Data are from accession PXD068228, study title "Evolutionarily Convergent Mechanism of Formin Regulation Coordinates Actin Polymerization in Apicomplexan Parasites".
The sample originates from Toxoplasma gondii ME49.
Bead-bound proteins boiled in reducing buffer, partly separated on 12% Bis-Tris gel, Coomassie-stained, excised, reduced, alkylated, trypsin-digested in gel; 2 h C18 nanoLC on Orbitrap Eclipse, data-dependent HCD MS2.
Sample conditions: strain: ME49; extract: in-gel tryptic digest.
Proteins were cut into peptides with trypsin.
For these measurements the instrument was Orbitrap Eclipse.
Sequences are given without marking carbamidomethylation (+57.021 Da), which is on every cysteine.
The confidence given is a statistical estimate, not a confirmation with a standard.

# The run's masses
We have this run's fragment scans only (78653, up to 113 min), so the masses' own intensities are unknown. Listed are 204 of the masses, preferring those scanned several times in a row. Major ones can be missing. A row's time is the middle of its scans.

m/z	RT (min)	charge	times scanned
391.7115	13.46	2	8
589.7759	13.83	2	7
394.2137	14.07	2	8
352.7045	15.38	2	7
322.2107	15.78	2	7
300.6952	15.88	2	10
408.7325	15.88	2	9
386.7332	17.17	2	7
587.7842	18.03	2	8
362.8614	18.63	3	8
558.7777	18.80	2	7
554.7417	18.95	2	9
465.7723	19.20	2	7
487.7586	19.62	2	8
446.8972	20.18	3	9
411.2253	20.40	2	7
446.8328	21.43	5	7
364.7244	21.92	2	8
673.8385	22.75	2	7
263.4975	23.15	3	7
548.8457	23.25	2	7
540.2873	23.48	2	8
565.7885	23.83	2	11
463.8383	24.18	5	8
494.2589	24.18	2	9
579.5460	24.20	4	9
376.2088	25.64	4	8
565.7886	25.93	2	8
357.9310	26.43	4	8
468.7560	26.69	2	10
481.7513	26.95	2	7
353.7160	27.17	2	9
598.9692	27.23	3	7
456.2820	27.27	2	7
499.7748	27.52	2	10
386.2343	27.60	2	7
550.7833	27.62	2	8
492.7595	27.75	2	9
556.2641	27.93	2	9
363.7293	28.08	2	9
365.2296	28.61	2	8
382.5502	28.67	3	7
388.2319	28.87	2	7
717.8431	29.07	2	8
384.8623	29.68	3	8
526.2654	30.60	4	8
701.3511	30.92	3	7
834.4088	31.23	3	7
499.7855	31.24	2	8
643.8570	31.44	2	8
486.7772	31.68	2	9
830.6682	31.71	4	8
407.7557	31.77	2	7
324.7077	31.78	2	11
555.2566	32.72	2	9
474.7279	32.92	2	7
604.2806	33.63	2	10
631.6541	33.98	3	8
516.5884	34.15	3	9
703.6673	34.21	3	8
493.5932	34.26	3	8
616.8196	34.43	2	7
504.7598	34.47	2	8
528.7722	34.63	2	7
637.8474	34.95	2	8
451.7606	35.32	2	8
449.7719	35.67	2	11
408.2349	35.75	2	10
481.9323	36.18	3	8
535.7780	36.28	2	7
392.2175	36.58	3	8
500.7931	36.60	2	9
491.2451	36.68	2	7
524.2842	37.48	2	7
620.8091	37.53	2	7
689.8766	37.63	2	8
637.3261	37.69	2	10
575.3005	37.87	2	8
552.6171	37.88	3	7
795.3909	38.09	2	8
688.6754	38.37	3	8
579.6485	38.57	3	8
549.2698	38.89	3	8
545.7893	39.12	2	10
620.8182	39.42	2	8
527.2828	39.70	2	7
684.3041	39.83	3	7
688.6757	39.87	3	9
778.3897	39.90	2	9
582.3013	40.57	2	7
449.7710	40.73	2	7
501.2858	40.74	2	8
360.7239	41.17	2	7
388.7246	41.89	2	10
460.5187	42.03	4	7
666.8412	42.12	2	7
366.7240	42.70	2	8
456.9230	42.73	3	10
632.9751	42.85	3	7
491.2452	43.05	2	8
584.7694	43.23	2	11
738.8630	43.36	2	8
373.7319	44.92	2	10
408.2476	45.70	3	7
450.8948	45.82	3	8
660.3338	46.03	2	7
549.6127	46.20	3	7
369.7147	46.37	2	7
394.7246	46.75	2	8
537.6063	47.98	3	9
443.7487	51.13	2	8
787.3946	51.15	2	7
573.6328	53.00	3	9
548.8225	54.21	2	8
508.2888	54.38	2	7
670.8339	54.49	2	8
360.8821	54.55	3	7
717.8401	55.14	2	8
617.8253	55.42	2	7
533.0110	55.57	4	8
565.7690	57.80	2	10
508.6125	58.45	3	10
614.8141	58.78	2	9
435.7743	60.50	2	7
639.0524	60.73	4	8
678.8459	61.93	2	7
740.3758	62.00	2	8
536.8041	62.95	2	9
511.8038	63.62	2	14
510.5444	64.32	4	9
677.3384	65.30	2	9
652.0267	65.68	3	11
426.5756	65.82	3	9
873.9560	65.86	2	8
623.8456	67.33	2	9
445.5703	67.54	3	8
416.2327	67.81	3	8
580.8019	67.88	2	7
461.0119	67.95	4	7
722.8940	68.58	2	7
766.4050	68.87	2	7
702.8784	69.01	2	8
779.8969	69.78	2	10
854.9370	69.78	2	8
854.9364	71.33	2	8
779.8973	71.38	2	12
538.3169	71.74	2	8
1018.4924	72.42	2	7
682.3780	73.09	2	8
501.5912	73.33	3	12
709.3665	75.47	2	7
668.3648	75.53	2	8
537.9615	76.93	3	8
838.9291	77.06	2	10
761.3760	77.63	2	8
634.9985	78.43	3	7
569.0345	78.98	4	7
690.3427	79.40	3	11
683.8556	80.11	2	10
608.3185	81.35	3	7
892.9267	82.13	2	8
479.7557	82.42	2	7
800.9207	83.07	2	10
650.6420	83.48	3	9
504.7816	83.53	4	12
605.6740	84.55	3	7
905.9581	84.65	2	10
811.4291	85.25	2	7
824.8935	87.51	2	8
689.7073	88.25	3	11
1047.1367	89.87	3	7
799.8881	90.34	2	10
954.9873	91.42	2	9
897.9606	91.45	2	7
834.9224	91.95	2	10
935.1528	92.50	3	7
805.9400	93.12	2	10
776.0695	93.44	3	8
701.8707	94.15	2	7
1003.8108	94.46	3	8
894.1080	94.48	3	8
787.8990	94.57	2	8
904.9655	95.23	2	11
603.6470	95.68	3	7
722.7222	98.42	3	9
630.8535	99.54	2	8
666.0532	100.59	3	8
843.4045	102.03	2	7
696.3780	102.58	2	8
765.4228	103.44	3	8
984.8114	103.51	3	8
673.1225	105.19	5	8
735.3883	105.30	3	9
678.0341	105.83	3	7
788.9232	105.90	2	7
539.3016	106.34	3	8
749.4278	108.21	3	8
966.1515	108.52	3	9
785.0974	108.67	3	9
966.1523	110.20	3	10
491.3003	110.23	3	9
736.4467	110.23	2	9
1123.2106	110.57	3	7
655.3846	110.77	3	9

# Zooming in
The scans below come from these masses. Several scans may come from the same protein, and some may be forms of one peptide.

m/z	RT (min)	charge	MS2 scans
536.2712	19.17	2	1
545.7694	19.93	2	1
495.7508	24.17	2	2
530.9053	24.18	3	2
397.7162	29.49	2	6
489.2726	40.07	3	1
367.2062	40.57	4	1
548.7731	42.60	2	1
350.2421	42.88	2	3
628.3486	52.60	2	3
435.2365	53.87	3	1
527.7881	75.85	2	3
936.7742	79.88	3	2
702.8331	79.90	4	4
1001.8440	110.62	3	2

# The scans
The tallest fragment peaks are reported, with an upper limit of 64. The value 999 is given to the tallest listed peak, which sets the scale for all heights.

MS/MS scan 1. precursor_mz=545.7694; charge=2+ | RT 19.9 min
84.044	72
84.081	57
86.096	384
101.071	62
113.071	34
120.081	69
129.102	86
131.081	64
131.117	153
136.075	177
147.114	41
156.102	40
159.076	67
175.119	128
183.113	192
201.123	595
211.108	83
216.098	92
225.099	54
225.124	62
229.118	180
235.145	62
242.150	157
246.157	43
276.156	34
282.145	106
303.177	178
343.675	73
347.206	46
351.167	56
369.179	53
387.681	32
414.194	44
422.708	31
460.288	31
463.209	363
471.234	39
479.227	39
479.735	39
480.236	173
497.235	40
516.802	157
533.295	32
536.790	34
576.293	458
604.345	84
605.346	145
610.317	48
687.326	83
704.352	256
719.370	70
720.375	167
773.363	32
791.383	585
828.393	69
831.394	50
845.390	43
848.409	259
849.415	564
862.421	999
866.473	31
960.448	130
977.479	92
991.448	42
Ions assigned:
- 175.119: y1 +R
- 246.157: y2 +A
- 303.177: y3 +G
- 463.209: y4 +C
- 576.293: y5 +L
- 704.352: y6 +Q
- 791.383: y7 +S
- 862.421: y8 +A
- 229.118: b2 +EV
- 845.390: b8
- 687.326: y6-NH3
- 387.681: y7-NH3++
- 422.708: y8-H2O++
- 211.108: b2-H2O
- 282.145: b3-H2O
- 369.179: b4-H2O
- 497.235: b5-H2O
- 610.317: b6-H2O
- 201.123: a2
- 131.081: internal AS-CO
- 159.076: internal AS
- 216.098: internal SQ
- 84.044: E-H2O immonium
- 86.096: L/I immonium
- 101.071: Q immonium
Top hit: EVASQLCGAR, probability 0.99
Protein: RanBP2-type domain-containing protein (TGME49_238510, A0A125YMD4)
Apparently also in the isolation window: IQEDGSLTAR [z=2] - b2 242.150, y3 347.206, y4 460.288, y6 604.345, y7 719.370, y8 848.409

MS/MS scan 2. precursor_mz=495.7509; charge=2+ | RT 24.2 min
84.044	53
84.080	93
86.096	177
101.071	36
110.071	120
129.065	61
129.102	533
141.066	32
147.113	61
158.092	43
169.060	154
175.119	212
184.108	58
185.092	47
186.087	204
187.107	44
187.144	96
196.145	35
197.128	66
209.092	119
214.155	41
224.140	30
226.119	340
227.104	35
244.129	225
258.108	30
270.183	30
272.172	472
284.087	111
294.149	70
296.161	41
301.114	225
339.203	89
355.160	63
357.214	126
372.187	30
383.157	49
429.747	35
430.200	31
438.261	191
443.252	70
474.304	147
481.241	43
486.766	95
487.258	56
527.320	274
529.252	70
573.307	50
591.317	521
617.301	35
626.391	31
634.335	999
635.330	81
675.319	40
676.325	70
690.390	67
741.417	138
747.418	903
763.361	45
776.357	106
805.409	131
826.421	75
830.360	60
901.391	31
Ions assigned:
- 147.113: y1 +K
- 294.149: y2 +M(ox)
- 591.317: y5 +PSL
- 296.161: y5++
- 690.390: y6 +V
- 805.409: y7 +D
- 186.087: b2 +GQ
- 301.114: b3 +D
- 129.102: y1-H2O
- 527.320: y5-CH4SO
- 573.307: y5-H2O
- 626.391: y6-CH4SO
- 741.417: y7-CH4SO
- 169.060: b2-NH3
- 284.087: b3-NH3
- 383.157: b4-NH3
- 158.092: a2
- 84.044: Q-NH3 immonium
- 84.080: K-NH3 immonium
- 86.096: L/I immonium
- 101.071: Q immonium
Top hit: GQDVPSLM(ox)K, probability 0.99
Protein: Elongation factor 1-gamma, putative (TGME49_300140, A0A125YG45)
Apparently also in the isolation window: DKICSLVR [z=2] - y1 175.119, b2 244.129, b3 357.214, y4 474.304, y5 634.335, y6 747.418

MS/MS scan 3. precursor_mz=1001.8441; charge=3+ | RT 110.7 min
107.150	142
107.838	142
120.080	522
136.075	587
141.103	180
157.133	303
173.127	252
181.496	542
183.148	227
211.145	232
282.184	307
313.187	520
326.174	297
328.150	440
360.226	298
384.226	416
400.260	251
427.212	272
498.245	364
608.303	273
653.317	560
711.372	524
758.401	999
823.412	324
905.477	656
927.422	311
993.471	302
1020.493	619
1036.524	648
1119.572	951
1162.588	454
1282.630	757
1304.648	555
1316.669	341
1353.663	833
Ions assigned:
- 360.226: y4
- 758.401: y8
- 905.477: y9 +F
- 1020.493: y10 +D
- 1119.572: y11 +V
- 1282.630: y12 +Y
- 1353.663: y13 +A
- 313.187: b3 +ALQ
- 384.226: b4 +A
- 711.372: b7 +PET
- 1036.524: b10 +PEV
- 157.133: a2
- 326.174: internal PEV
- 328.150: internal PET
- 653.317: internal PETPEV
- 120.080: F immonium
- 136.075: Y immonium
Top hit: ALQAPETPEVPSVMTVAYVDFPSVDAAAK, probability 0.90
Protein: RanBP2-type domain-containing protein (TGME49_238510, A0A125YMD4)

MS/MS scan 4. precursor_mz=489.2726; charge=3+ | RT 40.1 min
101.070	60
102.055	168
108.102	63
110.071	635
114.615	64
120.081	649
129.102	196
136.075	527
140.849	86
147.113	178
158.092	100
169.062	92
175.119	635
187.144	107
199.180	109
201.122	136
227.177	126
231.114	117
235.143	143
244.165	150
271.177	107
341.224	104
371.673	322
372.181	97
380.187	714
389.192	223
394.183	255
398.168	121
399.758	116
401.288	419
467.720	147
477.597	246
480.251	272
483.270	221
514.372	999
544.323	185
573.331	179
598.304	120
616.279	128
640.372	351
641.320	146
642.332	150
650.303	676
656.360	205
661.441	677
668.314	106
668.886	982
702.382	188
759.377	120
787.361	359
Ions assigned:
- 175.119: y1 +R
- 401.288: y3 +LL
- 514.372: y4 +L
- 661.441: y5 +F
- 399.758: y6++ +H
- 640.372: y11++
- 668.886: y12++ +G
- 668.314: b7
- 158.092: y1-NH3
- 271.177: y2-NH3
- 169.062: b2-H2O
- 650.303: b7-H2O
- 787.361: b8-H2O
- 394.183: b8-H2O++
- 467.720: b9-H2O++
- 102.055: a1
- 483.270: precursor-H2O+++
- 199.180: internal LL-CO
- 227.177: internal LL
- 110.071: H immonium
- 120.081: F immonium
Top hit: EGGGRPNHFLLLR, probability 0.99
Protein: RanBP2-type domain-containing protein (TGME49_238510, A0A125YMD4)

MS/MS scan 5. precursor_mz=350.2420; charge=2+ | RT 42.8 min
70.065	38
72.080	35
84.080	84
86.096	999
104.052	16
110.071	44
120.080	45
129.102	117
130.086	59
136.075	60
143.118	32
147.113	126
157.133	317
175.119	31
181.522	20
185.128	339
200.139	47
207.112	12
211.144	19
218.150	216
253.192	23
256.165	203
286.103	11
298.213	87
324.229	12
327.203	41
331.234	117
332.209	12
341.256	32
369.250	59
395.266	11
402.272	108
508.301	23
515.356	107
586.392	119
Ions assigned:
- 147.113: y1 +K
- 218.150: y2 +A
- 331.234: y3 +L
- 402.272: y4 +A
- 515.356: y5 +L
- 586.392: y6 +A
- 185.128: b2 +LA
- 298.213: b3 +L
- 369.250: b4 +A
- 129.102: y1-H2O
- 130.086: y1-NH3
- 200.139: y2-H2O
- 157.133: a2
- 341.256: a4
- 256.165: internal ALA
- 84.080: K-NH3 immonium
- 86.096: L/I immonium
Top hit: LALALAK, probability 0.90; else LAIALAK, probability 0.05
These differ only by I and L, which have the same mass.
Protein: rRNA-processing protein FCF1, putative (TGME49_319950, A0A125YJB4)

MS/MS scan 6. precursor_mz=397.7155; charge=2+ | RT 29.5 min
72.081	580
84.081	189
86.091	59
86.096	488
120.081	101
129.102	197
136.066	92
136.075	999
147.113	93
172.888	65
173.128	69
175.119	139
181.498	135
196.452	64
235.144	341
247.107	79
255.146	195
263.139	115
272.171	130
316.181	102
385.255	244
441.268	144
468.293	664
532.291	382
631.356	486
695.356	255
Ions assigned:
- 175.119: y1 +R
- 532.291: y5
- 695.356: y6 +Y
- 263.139: b2 +VY
- 235.144: a2
- 72.081: V immonium
- 136.075: Y immonium
Top hit: VYGRGSR, probability 0.30
Protein: RanBP2-type domain-containing protein (TGME49_238510, A0A125YMD4), if the peptide is right

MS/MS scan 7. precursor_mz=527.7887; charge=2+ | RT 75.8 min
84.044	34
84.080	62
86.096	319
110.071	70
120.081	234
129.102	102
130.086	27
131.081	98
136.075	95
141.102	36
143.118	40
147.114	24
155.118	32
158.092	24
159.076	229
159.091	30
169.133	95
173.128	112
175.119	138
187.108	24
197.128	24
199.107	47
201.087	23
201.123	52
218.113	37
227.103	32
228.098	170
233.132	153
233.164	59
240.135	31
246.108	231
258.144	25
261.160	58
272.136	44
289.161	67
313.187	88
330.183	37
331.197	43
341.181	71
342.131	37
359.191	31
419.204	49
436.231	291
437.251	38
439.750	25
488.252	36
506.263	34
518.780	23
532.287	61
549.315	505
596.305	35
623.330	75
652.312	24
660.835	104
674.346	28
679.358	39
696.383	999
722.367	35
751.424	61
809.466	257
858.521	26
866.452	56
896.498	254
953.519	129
Ions assigned:
- 175.119: y1 +R
- 289.161: y2 +N
- 436.231: y3 +F
- 549.315: y4 +L
- 696.383: y5 +F
- 809.466: y6 +L
- 896.498: y7 +S
- 953.519: y8 +G
- 159.076: b2 +TG
- 246.108: b3 +S
- 359.191: b4 +L
- 506.263: b5 +F
- 158.092: y1-NH3
- 272.136: y2-NH3
- 419.204: y3-NH3
- 532.287: y4-NH3
- 679.358: y5-NH3
- 439.750: y7-H2O++
- 228.098: b3-H2O
- 341.181: b4-H2O
- 488.252: b5-H2O
- 131.081: a2
- 218.113: a3
- 331.197: a4
- 518.780: precursor-H2O++
- 173.128: internal SL-CO
- 201.123: internal SL
- 233.164: internal LF-CO
- 240.135: internal GSL-H2O
- 258.144: internal GSL
- 261.160: internal LF
- 86.096: L/I immonium
- 120.081: F immonium
Top hit: TGSLFLFNR, probability 0.99
Protein: RanBP2-type domain-containing protein (TGME49_238510, A0A125YMD4)

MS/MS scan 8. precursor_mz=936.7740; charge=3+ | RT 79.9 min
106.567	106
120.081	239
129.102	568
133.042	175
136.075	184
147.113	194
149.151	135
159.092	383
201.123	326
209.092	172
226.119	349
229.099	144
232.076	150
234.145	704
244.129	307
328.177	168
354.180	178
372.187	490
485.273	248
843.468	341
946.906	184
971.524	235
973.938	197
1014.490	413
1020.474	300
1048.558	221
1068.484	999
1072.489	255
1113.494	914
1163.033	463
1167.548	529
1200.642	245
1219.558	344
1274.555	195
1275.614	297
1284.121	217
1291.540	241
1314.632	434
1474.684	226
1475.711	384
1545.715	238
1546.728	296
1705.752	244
Ions assigned:
- 147.113: y1 +K
- 234.145: y2 +S
- 843.468: y8
- 971.524: y9 +Q
- 1474.684: y13
- 1545.715: y14 +A
- 1705.752: y15 +C
- 244.129: b2 +DK
- 372.187: b3 +Q
- 485.273: b4 +L
- 129.102: y1-H2O
- 226.119: b2-H2O
- 354.180: b3-H2O
- 120.081: F immonium
- 133.042: C(cam) immonium
- 159.092: W immonium
- 1546.728: y14 13C
Top hit: DKQLVADFWCACDDIQGRPIADSK, probability 0.90
Protein: Elongation factor 1-gamma, putative (TGME49_300140, A0A125YG45)

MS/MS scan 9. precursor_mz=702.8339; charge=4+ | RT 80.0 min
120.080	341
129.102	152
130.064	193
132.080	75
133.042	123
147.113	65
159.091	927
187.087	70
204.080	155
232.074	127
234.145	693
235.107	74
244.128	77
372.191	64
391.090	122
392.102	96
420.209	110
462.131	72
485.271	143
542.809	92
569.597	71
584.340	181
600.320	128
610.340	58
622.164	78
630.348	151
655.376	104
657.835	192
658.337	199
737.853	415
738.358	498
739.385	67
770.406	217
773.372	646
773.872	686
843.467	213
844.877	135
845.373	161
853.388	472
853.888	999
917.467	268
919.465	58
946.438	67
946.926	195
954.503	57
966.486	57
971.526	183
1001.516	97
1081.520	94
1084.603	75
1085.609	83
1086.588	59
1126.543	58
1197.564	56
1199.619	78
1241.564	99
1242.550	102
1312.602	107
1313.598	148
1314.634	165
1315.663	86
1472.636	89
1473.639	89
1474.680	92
Same neutral mass as scan 8, at another charge and at about the same time. The peaks in common include that scan's b2, b3, b4, y1, y2, y8, y9 and y13.
Ions assigned:
- 147.113: y1 +K
- 234.145: y2 +S
- 420.209: y4 +AD
- 630.348: y6 +PI
- 843.467: y8 +GR
- 971.526: y9 +Q
- 1084.603: y10 +I
- 542.809: y10++
- 1199.619: y11 +D
- 600.320: y11++
- 657.835: y12++ +D
- 1474.680: y13 +C
- 737.853: y13++
- 773.372: y14++ +A
- 853.388: y15++ +C
- 946.438: y16++ +W
- 244.128: b2 +DK
- 372.191: b3 +Q
- 485.271: b4 +L
- 584.340: b5 +V
- 655.376: b6 +A
- 770.406: b7 +D
- 917.467: b8 +F
- 129.102: y1-H2O
- 954.503: y9-NH3
- 844.877: y15-NH3++
- 204.080: internal CA-CO
- 232.074: internal CA
- 391.090: internal CDD
- 462.131: internal ACDD
- 120.080: F immonium
- 133.042: C(cam) immonium
- 159.091: W immonium
- 658.337: y12++ 13C
- 738.358: y13++ 13C
- 773.872: y14++ 13C
- 845.373: y15-NH3++ 13C
- 1085.609: y10 13C
Top hit: DKQLVADFWCACDDIQGRPIADSK, probability 0.99
Protein: Elongation factor 1-gamma, putative (TGME49_300140, A0A125YG45)

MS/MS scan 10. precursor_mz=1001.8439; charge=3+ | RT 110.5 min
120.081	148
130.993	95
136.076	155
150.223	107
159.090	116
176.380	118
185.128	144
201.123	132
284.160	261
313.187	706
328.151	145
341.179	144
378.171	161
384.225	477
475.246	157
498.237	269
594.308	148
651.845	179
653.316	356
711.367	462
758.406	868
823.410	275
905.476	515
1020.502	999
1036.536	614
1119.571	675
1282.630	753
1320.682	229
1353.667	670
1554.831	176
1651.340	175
Same precursor as scan 3 and at about the same time. The peaks in common include that scan's b7, b10, y8, y9, y10, y11, y12 and y13.
Ions assigned:
- 475.246: y5
- 758.406: y8 +PSV
- 905.476: y9 +F
- 1020.502: y10 +D
- 1119.571: y11 +V
- 1282.630: y12 +Y
- 1353.667: y13 +A
- 185.128: b2 +AL
- 313.187: b3 +Q
- 384.225: b4 +A
- 711.367: b7 +PET
- 1036.536: b10 +PEV
- 201.123: y2-NH3
- 284.160: internal VPS
- 328.151: internal PET
- 653.316: internal PETPEV
- 120.081: F immonium
- 136.076: Y immonium
Top hit: ALQAPETPEVPSVMTVAYVDFPSVDAAAK, probability 0.90
Protein: RanBP2-type domain-containing protein (TGME49_238510, A0A125YMD4)

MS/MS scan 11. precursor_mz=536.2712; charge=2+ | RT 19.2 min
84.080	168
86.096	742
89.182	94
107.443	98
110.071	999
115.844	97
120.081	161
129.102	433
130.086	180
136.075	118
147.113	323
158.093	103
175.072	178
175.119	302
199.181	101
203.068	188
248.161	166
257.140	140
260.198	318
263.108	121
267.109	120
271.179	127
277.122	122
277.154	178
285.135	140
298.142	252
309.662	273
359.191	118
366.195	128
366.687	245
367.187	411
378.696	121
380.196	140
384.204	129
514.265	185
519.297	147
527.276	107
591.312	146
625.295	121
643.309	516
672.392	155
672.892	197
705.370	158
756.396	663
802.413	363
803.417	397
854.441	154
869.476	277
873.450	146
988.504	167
Ions assigned:
- 147.113: y1 +K
- 248.161: y2 +T
- 514.265: y4 +HE
- 643.309: y5 +E
- 756.396: y6 +L
- 378.696: y6++
- 869.476: y7 +L
- 203.068: b2 +DS
- 129.102: y1-H2O
- 130.086: y1-NH3
- 359.191: y3-H2O
- 625.295: y5-H2O
- 298.142: b3-H2O
- 175.072: a2
- 267.109: internal EH
- 380.196: internal LEH
- 84.080: K-NH3 immonium
- 86.096: L/I immonium
- 110.071: H immonium
Top hit: DSLLEHETK, probability 0.99
Protein: RanBP2-type domain-containing protein (TGME49_238510, A0A125YMD4)
Apparently also in the isolation window: HFVPHNAPNSELSR [z=3] - y1 175.119, b2 285.135, b3 384.204, y5 591.312, y7 802.413, y8 873.450

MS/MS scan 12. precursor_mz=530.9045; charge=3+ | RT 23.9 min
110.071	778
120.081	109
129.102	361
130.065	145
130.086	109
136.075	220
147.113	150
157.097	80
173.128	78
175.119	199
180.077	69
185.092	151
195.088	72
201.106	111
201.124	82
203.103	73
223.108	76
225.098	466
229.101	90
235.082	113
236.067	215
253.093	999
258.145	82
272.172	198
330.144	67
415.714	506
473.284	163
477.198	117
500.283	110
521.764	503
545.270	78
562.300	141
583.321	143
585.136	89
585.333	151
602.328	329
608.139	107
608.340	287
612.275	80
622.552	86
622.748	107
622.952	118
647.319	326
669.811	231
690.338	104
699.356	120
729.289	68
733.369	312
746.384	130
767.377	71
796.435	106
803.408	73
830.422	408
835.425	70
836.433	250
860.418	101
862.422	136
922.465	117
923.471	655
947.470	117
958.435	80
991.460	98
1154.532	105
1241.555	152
Ions assigned:
- 147.113: y1 +K
- 562.300: y4 +TWQ
- 699.356: y5 +H
- 862.422: y6 +Y
- 991.460: y7 +E
- 1154.532: y8 +Y
- 1241.555: y9 +S
- 669.811: y10++ +P
- 253.093: b2 +DH
- 729.289: b6
- 129.102: y1-H2O
- 130.086: y1-NH3
- 258.145: y2-NH3
- 545.270: y4-NH3
- 612.275: y9-H2O++
- 235.082: b2-H2O
- 225.098: a2
- 477.198: internal PSYE
- 110.071: H immonium
- 136.075: Y immonium
Top hit: DHPSYEYHTWQK, probability 0.99
Protein: Elongation factor 1-gamma, putative (TGME49_300140, A0A125YG45)

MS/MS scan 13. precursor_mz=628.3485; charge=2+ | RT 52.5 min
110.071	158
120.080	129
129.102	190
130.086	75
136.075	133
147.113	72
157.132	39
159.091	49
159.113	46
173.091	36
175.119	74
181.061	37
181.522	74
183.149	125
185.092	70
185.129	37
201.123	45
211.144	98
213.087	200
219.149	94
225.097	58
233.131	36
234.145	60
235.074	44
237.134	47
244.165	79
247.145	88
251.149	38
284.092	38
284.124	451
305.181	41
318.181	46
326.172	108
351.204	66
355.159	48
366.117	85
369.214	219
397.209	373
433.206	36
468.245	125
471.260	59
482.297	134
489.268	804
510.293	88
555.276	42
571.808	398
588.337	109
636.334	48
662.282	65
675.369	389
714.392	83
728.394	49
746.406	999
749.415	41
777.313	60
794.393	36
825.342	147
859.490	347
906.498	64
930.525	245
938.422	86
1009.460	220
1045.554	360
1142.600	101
Ions assigned:
- 147.113: y1 +K
- 234.145: y2 +S
- 305.181: y3 +A
- 489.268: y5 +PS
- 588.337: y6 +V
- 675.369: y7 +S
- 746.406: y8 +A
- 859.490: y9 +I
- 930.525: y10 +A
- 1045.554: y11 +D
- 1142.600: y12 +P
- 571.808: y12++
- 211.144: b2 +LP
- 326.172: b3 +D
- 397.209: b4 +A
- 510.293: b5 +I
- 129.102: y1-H2O
- 130.086: y1-NH3
- 471.260: y5-H2O
- 728.394: y8-H2O
- 749.415: b8-H2O
- 183.149: a2
- 369.214: a4
- 482.297: a5
- 157.132: internal AI-CO
- 185.092: internal PS
- 185.129: internal AI
- 213.087: internal PD
- 284.124: internal PDA
- 468.245: internal PDAIA
- 555.276: internal PDAIAS
Top hit: LPDAIASVPSASK, probability 0.99
Protein: rRNA-processing protein FCF1, putative (TGME49_319950, A0A125YJB4)

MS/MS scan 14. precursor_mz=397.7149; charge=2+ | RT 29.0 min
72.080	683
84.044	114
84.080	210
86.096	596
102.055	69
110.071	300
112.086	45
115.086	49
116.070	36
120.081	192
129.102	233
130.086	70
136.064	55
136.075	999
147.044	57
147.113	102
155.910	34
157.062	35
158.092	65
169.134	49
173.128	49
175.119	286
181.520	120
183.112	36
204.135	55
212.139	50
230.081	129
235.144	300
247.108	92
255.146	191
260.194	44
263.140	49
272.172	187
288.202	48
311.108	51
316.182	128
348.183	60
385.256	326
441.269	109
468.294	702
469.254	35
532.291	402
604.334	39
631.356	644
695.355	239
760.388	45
Ions assigned: none made
Top hit: no peptide assigned

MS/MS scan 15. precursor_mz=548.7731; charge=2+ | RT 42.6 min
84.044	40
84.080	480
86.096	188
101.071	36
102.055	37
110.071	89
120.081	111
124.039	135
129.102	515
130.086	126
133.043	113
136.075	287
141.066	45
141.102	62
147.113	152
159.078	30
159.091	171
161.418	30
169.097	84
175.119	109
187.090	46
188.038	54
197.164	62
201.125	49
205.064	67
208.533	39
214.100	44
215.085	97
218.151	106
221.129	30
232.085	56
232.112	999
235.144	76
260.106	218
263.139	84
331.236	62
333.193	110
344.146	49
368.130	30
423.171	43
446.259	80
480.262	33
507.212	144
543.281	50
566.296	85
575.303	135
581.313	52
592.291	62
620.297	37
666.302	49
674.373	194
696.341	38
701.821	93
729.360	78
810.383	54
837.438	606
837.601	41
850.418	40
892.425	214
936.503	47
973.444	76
Ions assigned:
- 147.113: y1 +K
- 218.151: y2 +A
- 331.236: y3 +I
- 446.259: y4 +D
- 575.303: y5 +E
- 674.373: y6 +V
- 837.438: y7 +Y
- 936.503: y8 +V
- 260.106: b2 +CV
- 423.171: b3 +Y
- 129.102: y1-H2O
- 130.086: y1-NH3
- 201.125: y2-NH3
- 133.043: a1
- 232.112: a2
- 235.144: internal VY-CO
- 263.139: internal VY
- 344.146: internal VED
- 507.212: internal YVED
- 84.044: E-H2O immonium
- 84.080: K-NH3 immonium
- 86.096: L/I immonium
- 102.055: E immonium
- 136.075: Y immonium
Top hit: CVYVEDIAK, probability 0.99
Protein: RanBP2-type domain-containing protein (TGME49_238510, A0A125YMD4)

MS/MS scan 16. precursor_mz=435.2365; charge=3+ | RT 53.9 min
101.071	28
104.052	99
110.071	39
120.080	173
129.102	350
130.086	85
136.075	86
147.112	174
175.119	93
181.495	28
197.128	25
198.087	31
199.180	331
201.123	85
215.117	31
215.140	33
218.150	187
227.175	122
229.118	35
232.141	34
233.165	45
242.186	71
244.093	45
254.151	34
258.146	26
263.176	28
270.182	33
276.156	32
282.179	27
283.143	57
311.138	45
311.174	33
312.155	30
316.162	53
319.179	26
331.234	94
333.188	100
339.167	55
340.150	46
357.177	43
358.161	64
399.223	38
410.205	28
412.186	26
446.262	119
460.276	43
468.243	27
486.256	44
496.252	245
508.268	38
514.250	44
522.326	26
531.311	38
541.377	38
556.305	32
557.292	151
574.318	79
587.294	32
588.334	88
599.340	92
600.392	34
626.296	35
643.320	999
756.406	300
Ions assigned:
- 147.112: y1 +K
- 218.150: y2 +A
- 331.234: y3 +I
- 446.262: y4 +D
- 574.318: y5 +Q
- 242.186: b2 +IK
- 599.340: b5 +LED
- 129.102: y1-H2O
- 130.086: y1-NH3
- 201.123: y2-NH3
- 556.305: y5-H2O
- 557.292: y5-NH3
- 587.294: y10-NH3++
- 357.177: b6-NH3++
- 340.150: internal LED-H2O
- 358.161: internal LED
- 486.256: internal KLED
- 101.071: Q immonium
- 104.052: M immonium
Top hit: IKLEDMQDIAK, probability 0.99
Protein: RanBP2-type domain-containing protein (TGME49_238510, A0A125YMD4)
Apparently also in the isolation window: ILFYTGR [z=2] - y1 175.119, b2 227.175, y2 232.141, y3 333.188, y4 496.252, y5 643.320, y6 756.406

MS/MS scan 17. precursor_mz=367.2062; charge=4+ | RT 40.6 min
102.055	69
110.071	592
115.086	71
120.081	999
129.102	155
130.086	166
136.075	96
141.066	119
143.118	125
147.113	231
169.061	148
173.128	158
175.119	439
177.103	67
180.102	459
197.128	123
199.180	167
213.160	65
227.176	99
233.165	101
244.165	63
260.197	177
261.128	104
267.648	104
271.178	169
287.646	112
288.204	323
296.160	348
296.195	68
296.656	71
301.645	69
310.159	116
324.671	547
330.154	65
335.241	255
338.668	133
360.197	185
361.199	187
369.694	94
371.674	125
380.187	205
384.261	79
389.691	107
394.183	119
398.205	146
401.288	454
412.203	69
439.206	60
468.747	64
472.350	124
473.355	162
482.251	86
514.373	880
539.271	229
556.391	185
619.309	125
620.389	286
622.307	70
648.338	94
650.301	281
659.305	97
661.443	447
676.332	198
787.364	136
Same neutral mass as scan 4, at another charge. Recurring here: that scan's y1, y3, y4 and y5.
Ions assigned:
- 175.119: y1 +R
- 288.204: y2 +L
- 401.288: y3 +L
- 514.373: y4 +L
- 661.443: y5 +F
- 271.178: y2-NH3
- 384.261: y3-NH3
- 169.061: b2-H2O
- 439.206: b5-H2O
- 650.301: b7-H2O
- 787.364: b8-H2O
- 394.183: b8-H2O++
- 102.055: a1
- 199.180: internal LL-CO
- 227.176: internal LL
- 110.071: H immonium
- 120.081: F immonium
Top hit: EGGGRPNHFLLLR, probability 0.90
Protein: RanBP2-type domain-containing protein (TGME49_238510, A0A125YMD4)

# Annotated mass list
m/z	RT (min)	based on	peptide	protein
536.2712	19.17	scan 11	DSLLEHETK	RanBP2-type domain-containing protein (A0A125YMD4)
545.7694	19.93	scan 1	EVASQLCGAR	RanBP2-type domain-containing protein (A0A125YMD4)
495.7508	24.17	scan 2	GQDVPSLM(ox)K	Elongation factor 1-gamma, putative (A0A125YG45)
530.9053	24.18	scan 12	DHPSYEYHTWQK	Elongation factor 1-gamma, putative (A0A125YG45)
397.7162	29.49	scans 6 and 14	VYGRGSR (only a guess)	RanBP2-type domain-containing protein (A0A125YMD4), if the peptide is right
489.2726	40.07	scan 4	EGGGRPNHFLLLR	RanBP2-type domain-containing protein (A0A125YMD4)
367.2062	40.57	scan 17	EGGGRPNHFLLLR	RanBP2-type domain-containing protein (A0A125YMD4)
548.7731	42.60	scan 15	CVYVEDIAK	RanBP2-type domain-containing protein (A0A125YMD4)
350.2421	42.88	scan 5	LALALAK	rRNA-processing protein FCF1, putative (A0A125YJB4)
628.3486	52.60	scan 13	LPDAIASVPSASK	rRNA-processing protein FCF1, putative (A0A125YJB4)
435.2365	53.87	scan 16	IKLEDMQDIAK	RanBP2-type domain-containing protein (A0A125YMD4)
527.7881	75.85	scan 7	TGSLFLFNR	RanBP2-type domain-containing protein (A0A125YMD4)
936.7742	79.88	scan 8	DKQLVADFWCACDDIQGRPIADSK	Elongation factor 1-gamma, putative (A0A125YG45)
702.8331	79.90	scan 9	DKQLVADFWCACDDIQGRPIADSK	Elongation factor 1-gamma, putative (A0A125YG45)
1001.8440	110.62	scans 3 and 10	ALQAPETPEVPSVMTVAYVDFPSVDAAAK	RanBP2-type domain-containing protein (A0A125YMD4)

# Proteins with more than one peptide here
- Scans 1, 3, 4, 7, 10, 11, 15, 16 and 17: 7 peptides of RanBP2-type domain-containing protein (TGME49_238510, A0A125YMD4). These scans cover residues 304-332, 339-347, 516-537, 558-567, 603-613 and 1037-1045 of its 1082 residues. Scan 6 may belong here too.
- Scans 2, 8, 9 and 12: 3 peptides of Elongation factor 1-gamma, putative (TGME49_300140, A0A125YG45). These scans cover residues 340-360 and 368-391 of its 394 residues.
- Scans 5 and 13: 2 peptides of rRNA-processing protein FCF1, putative (TGME49_319950, A0A125YJB4). These scans cover residues 119-125 and 189-201 of its 201 residues.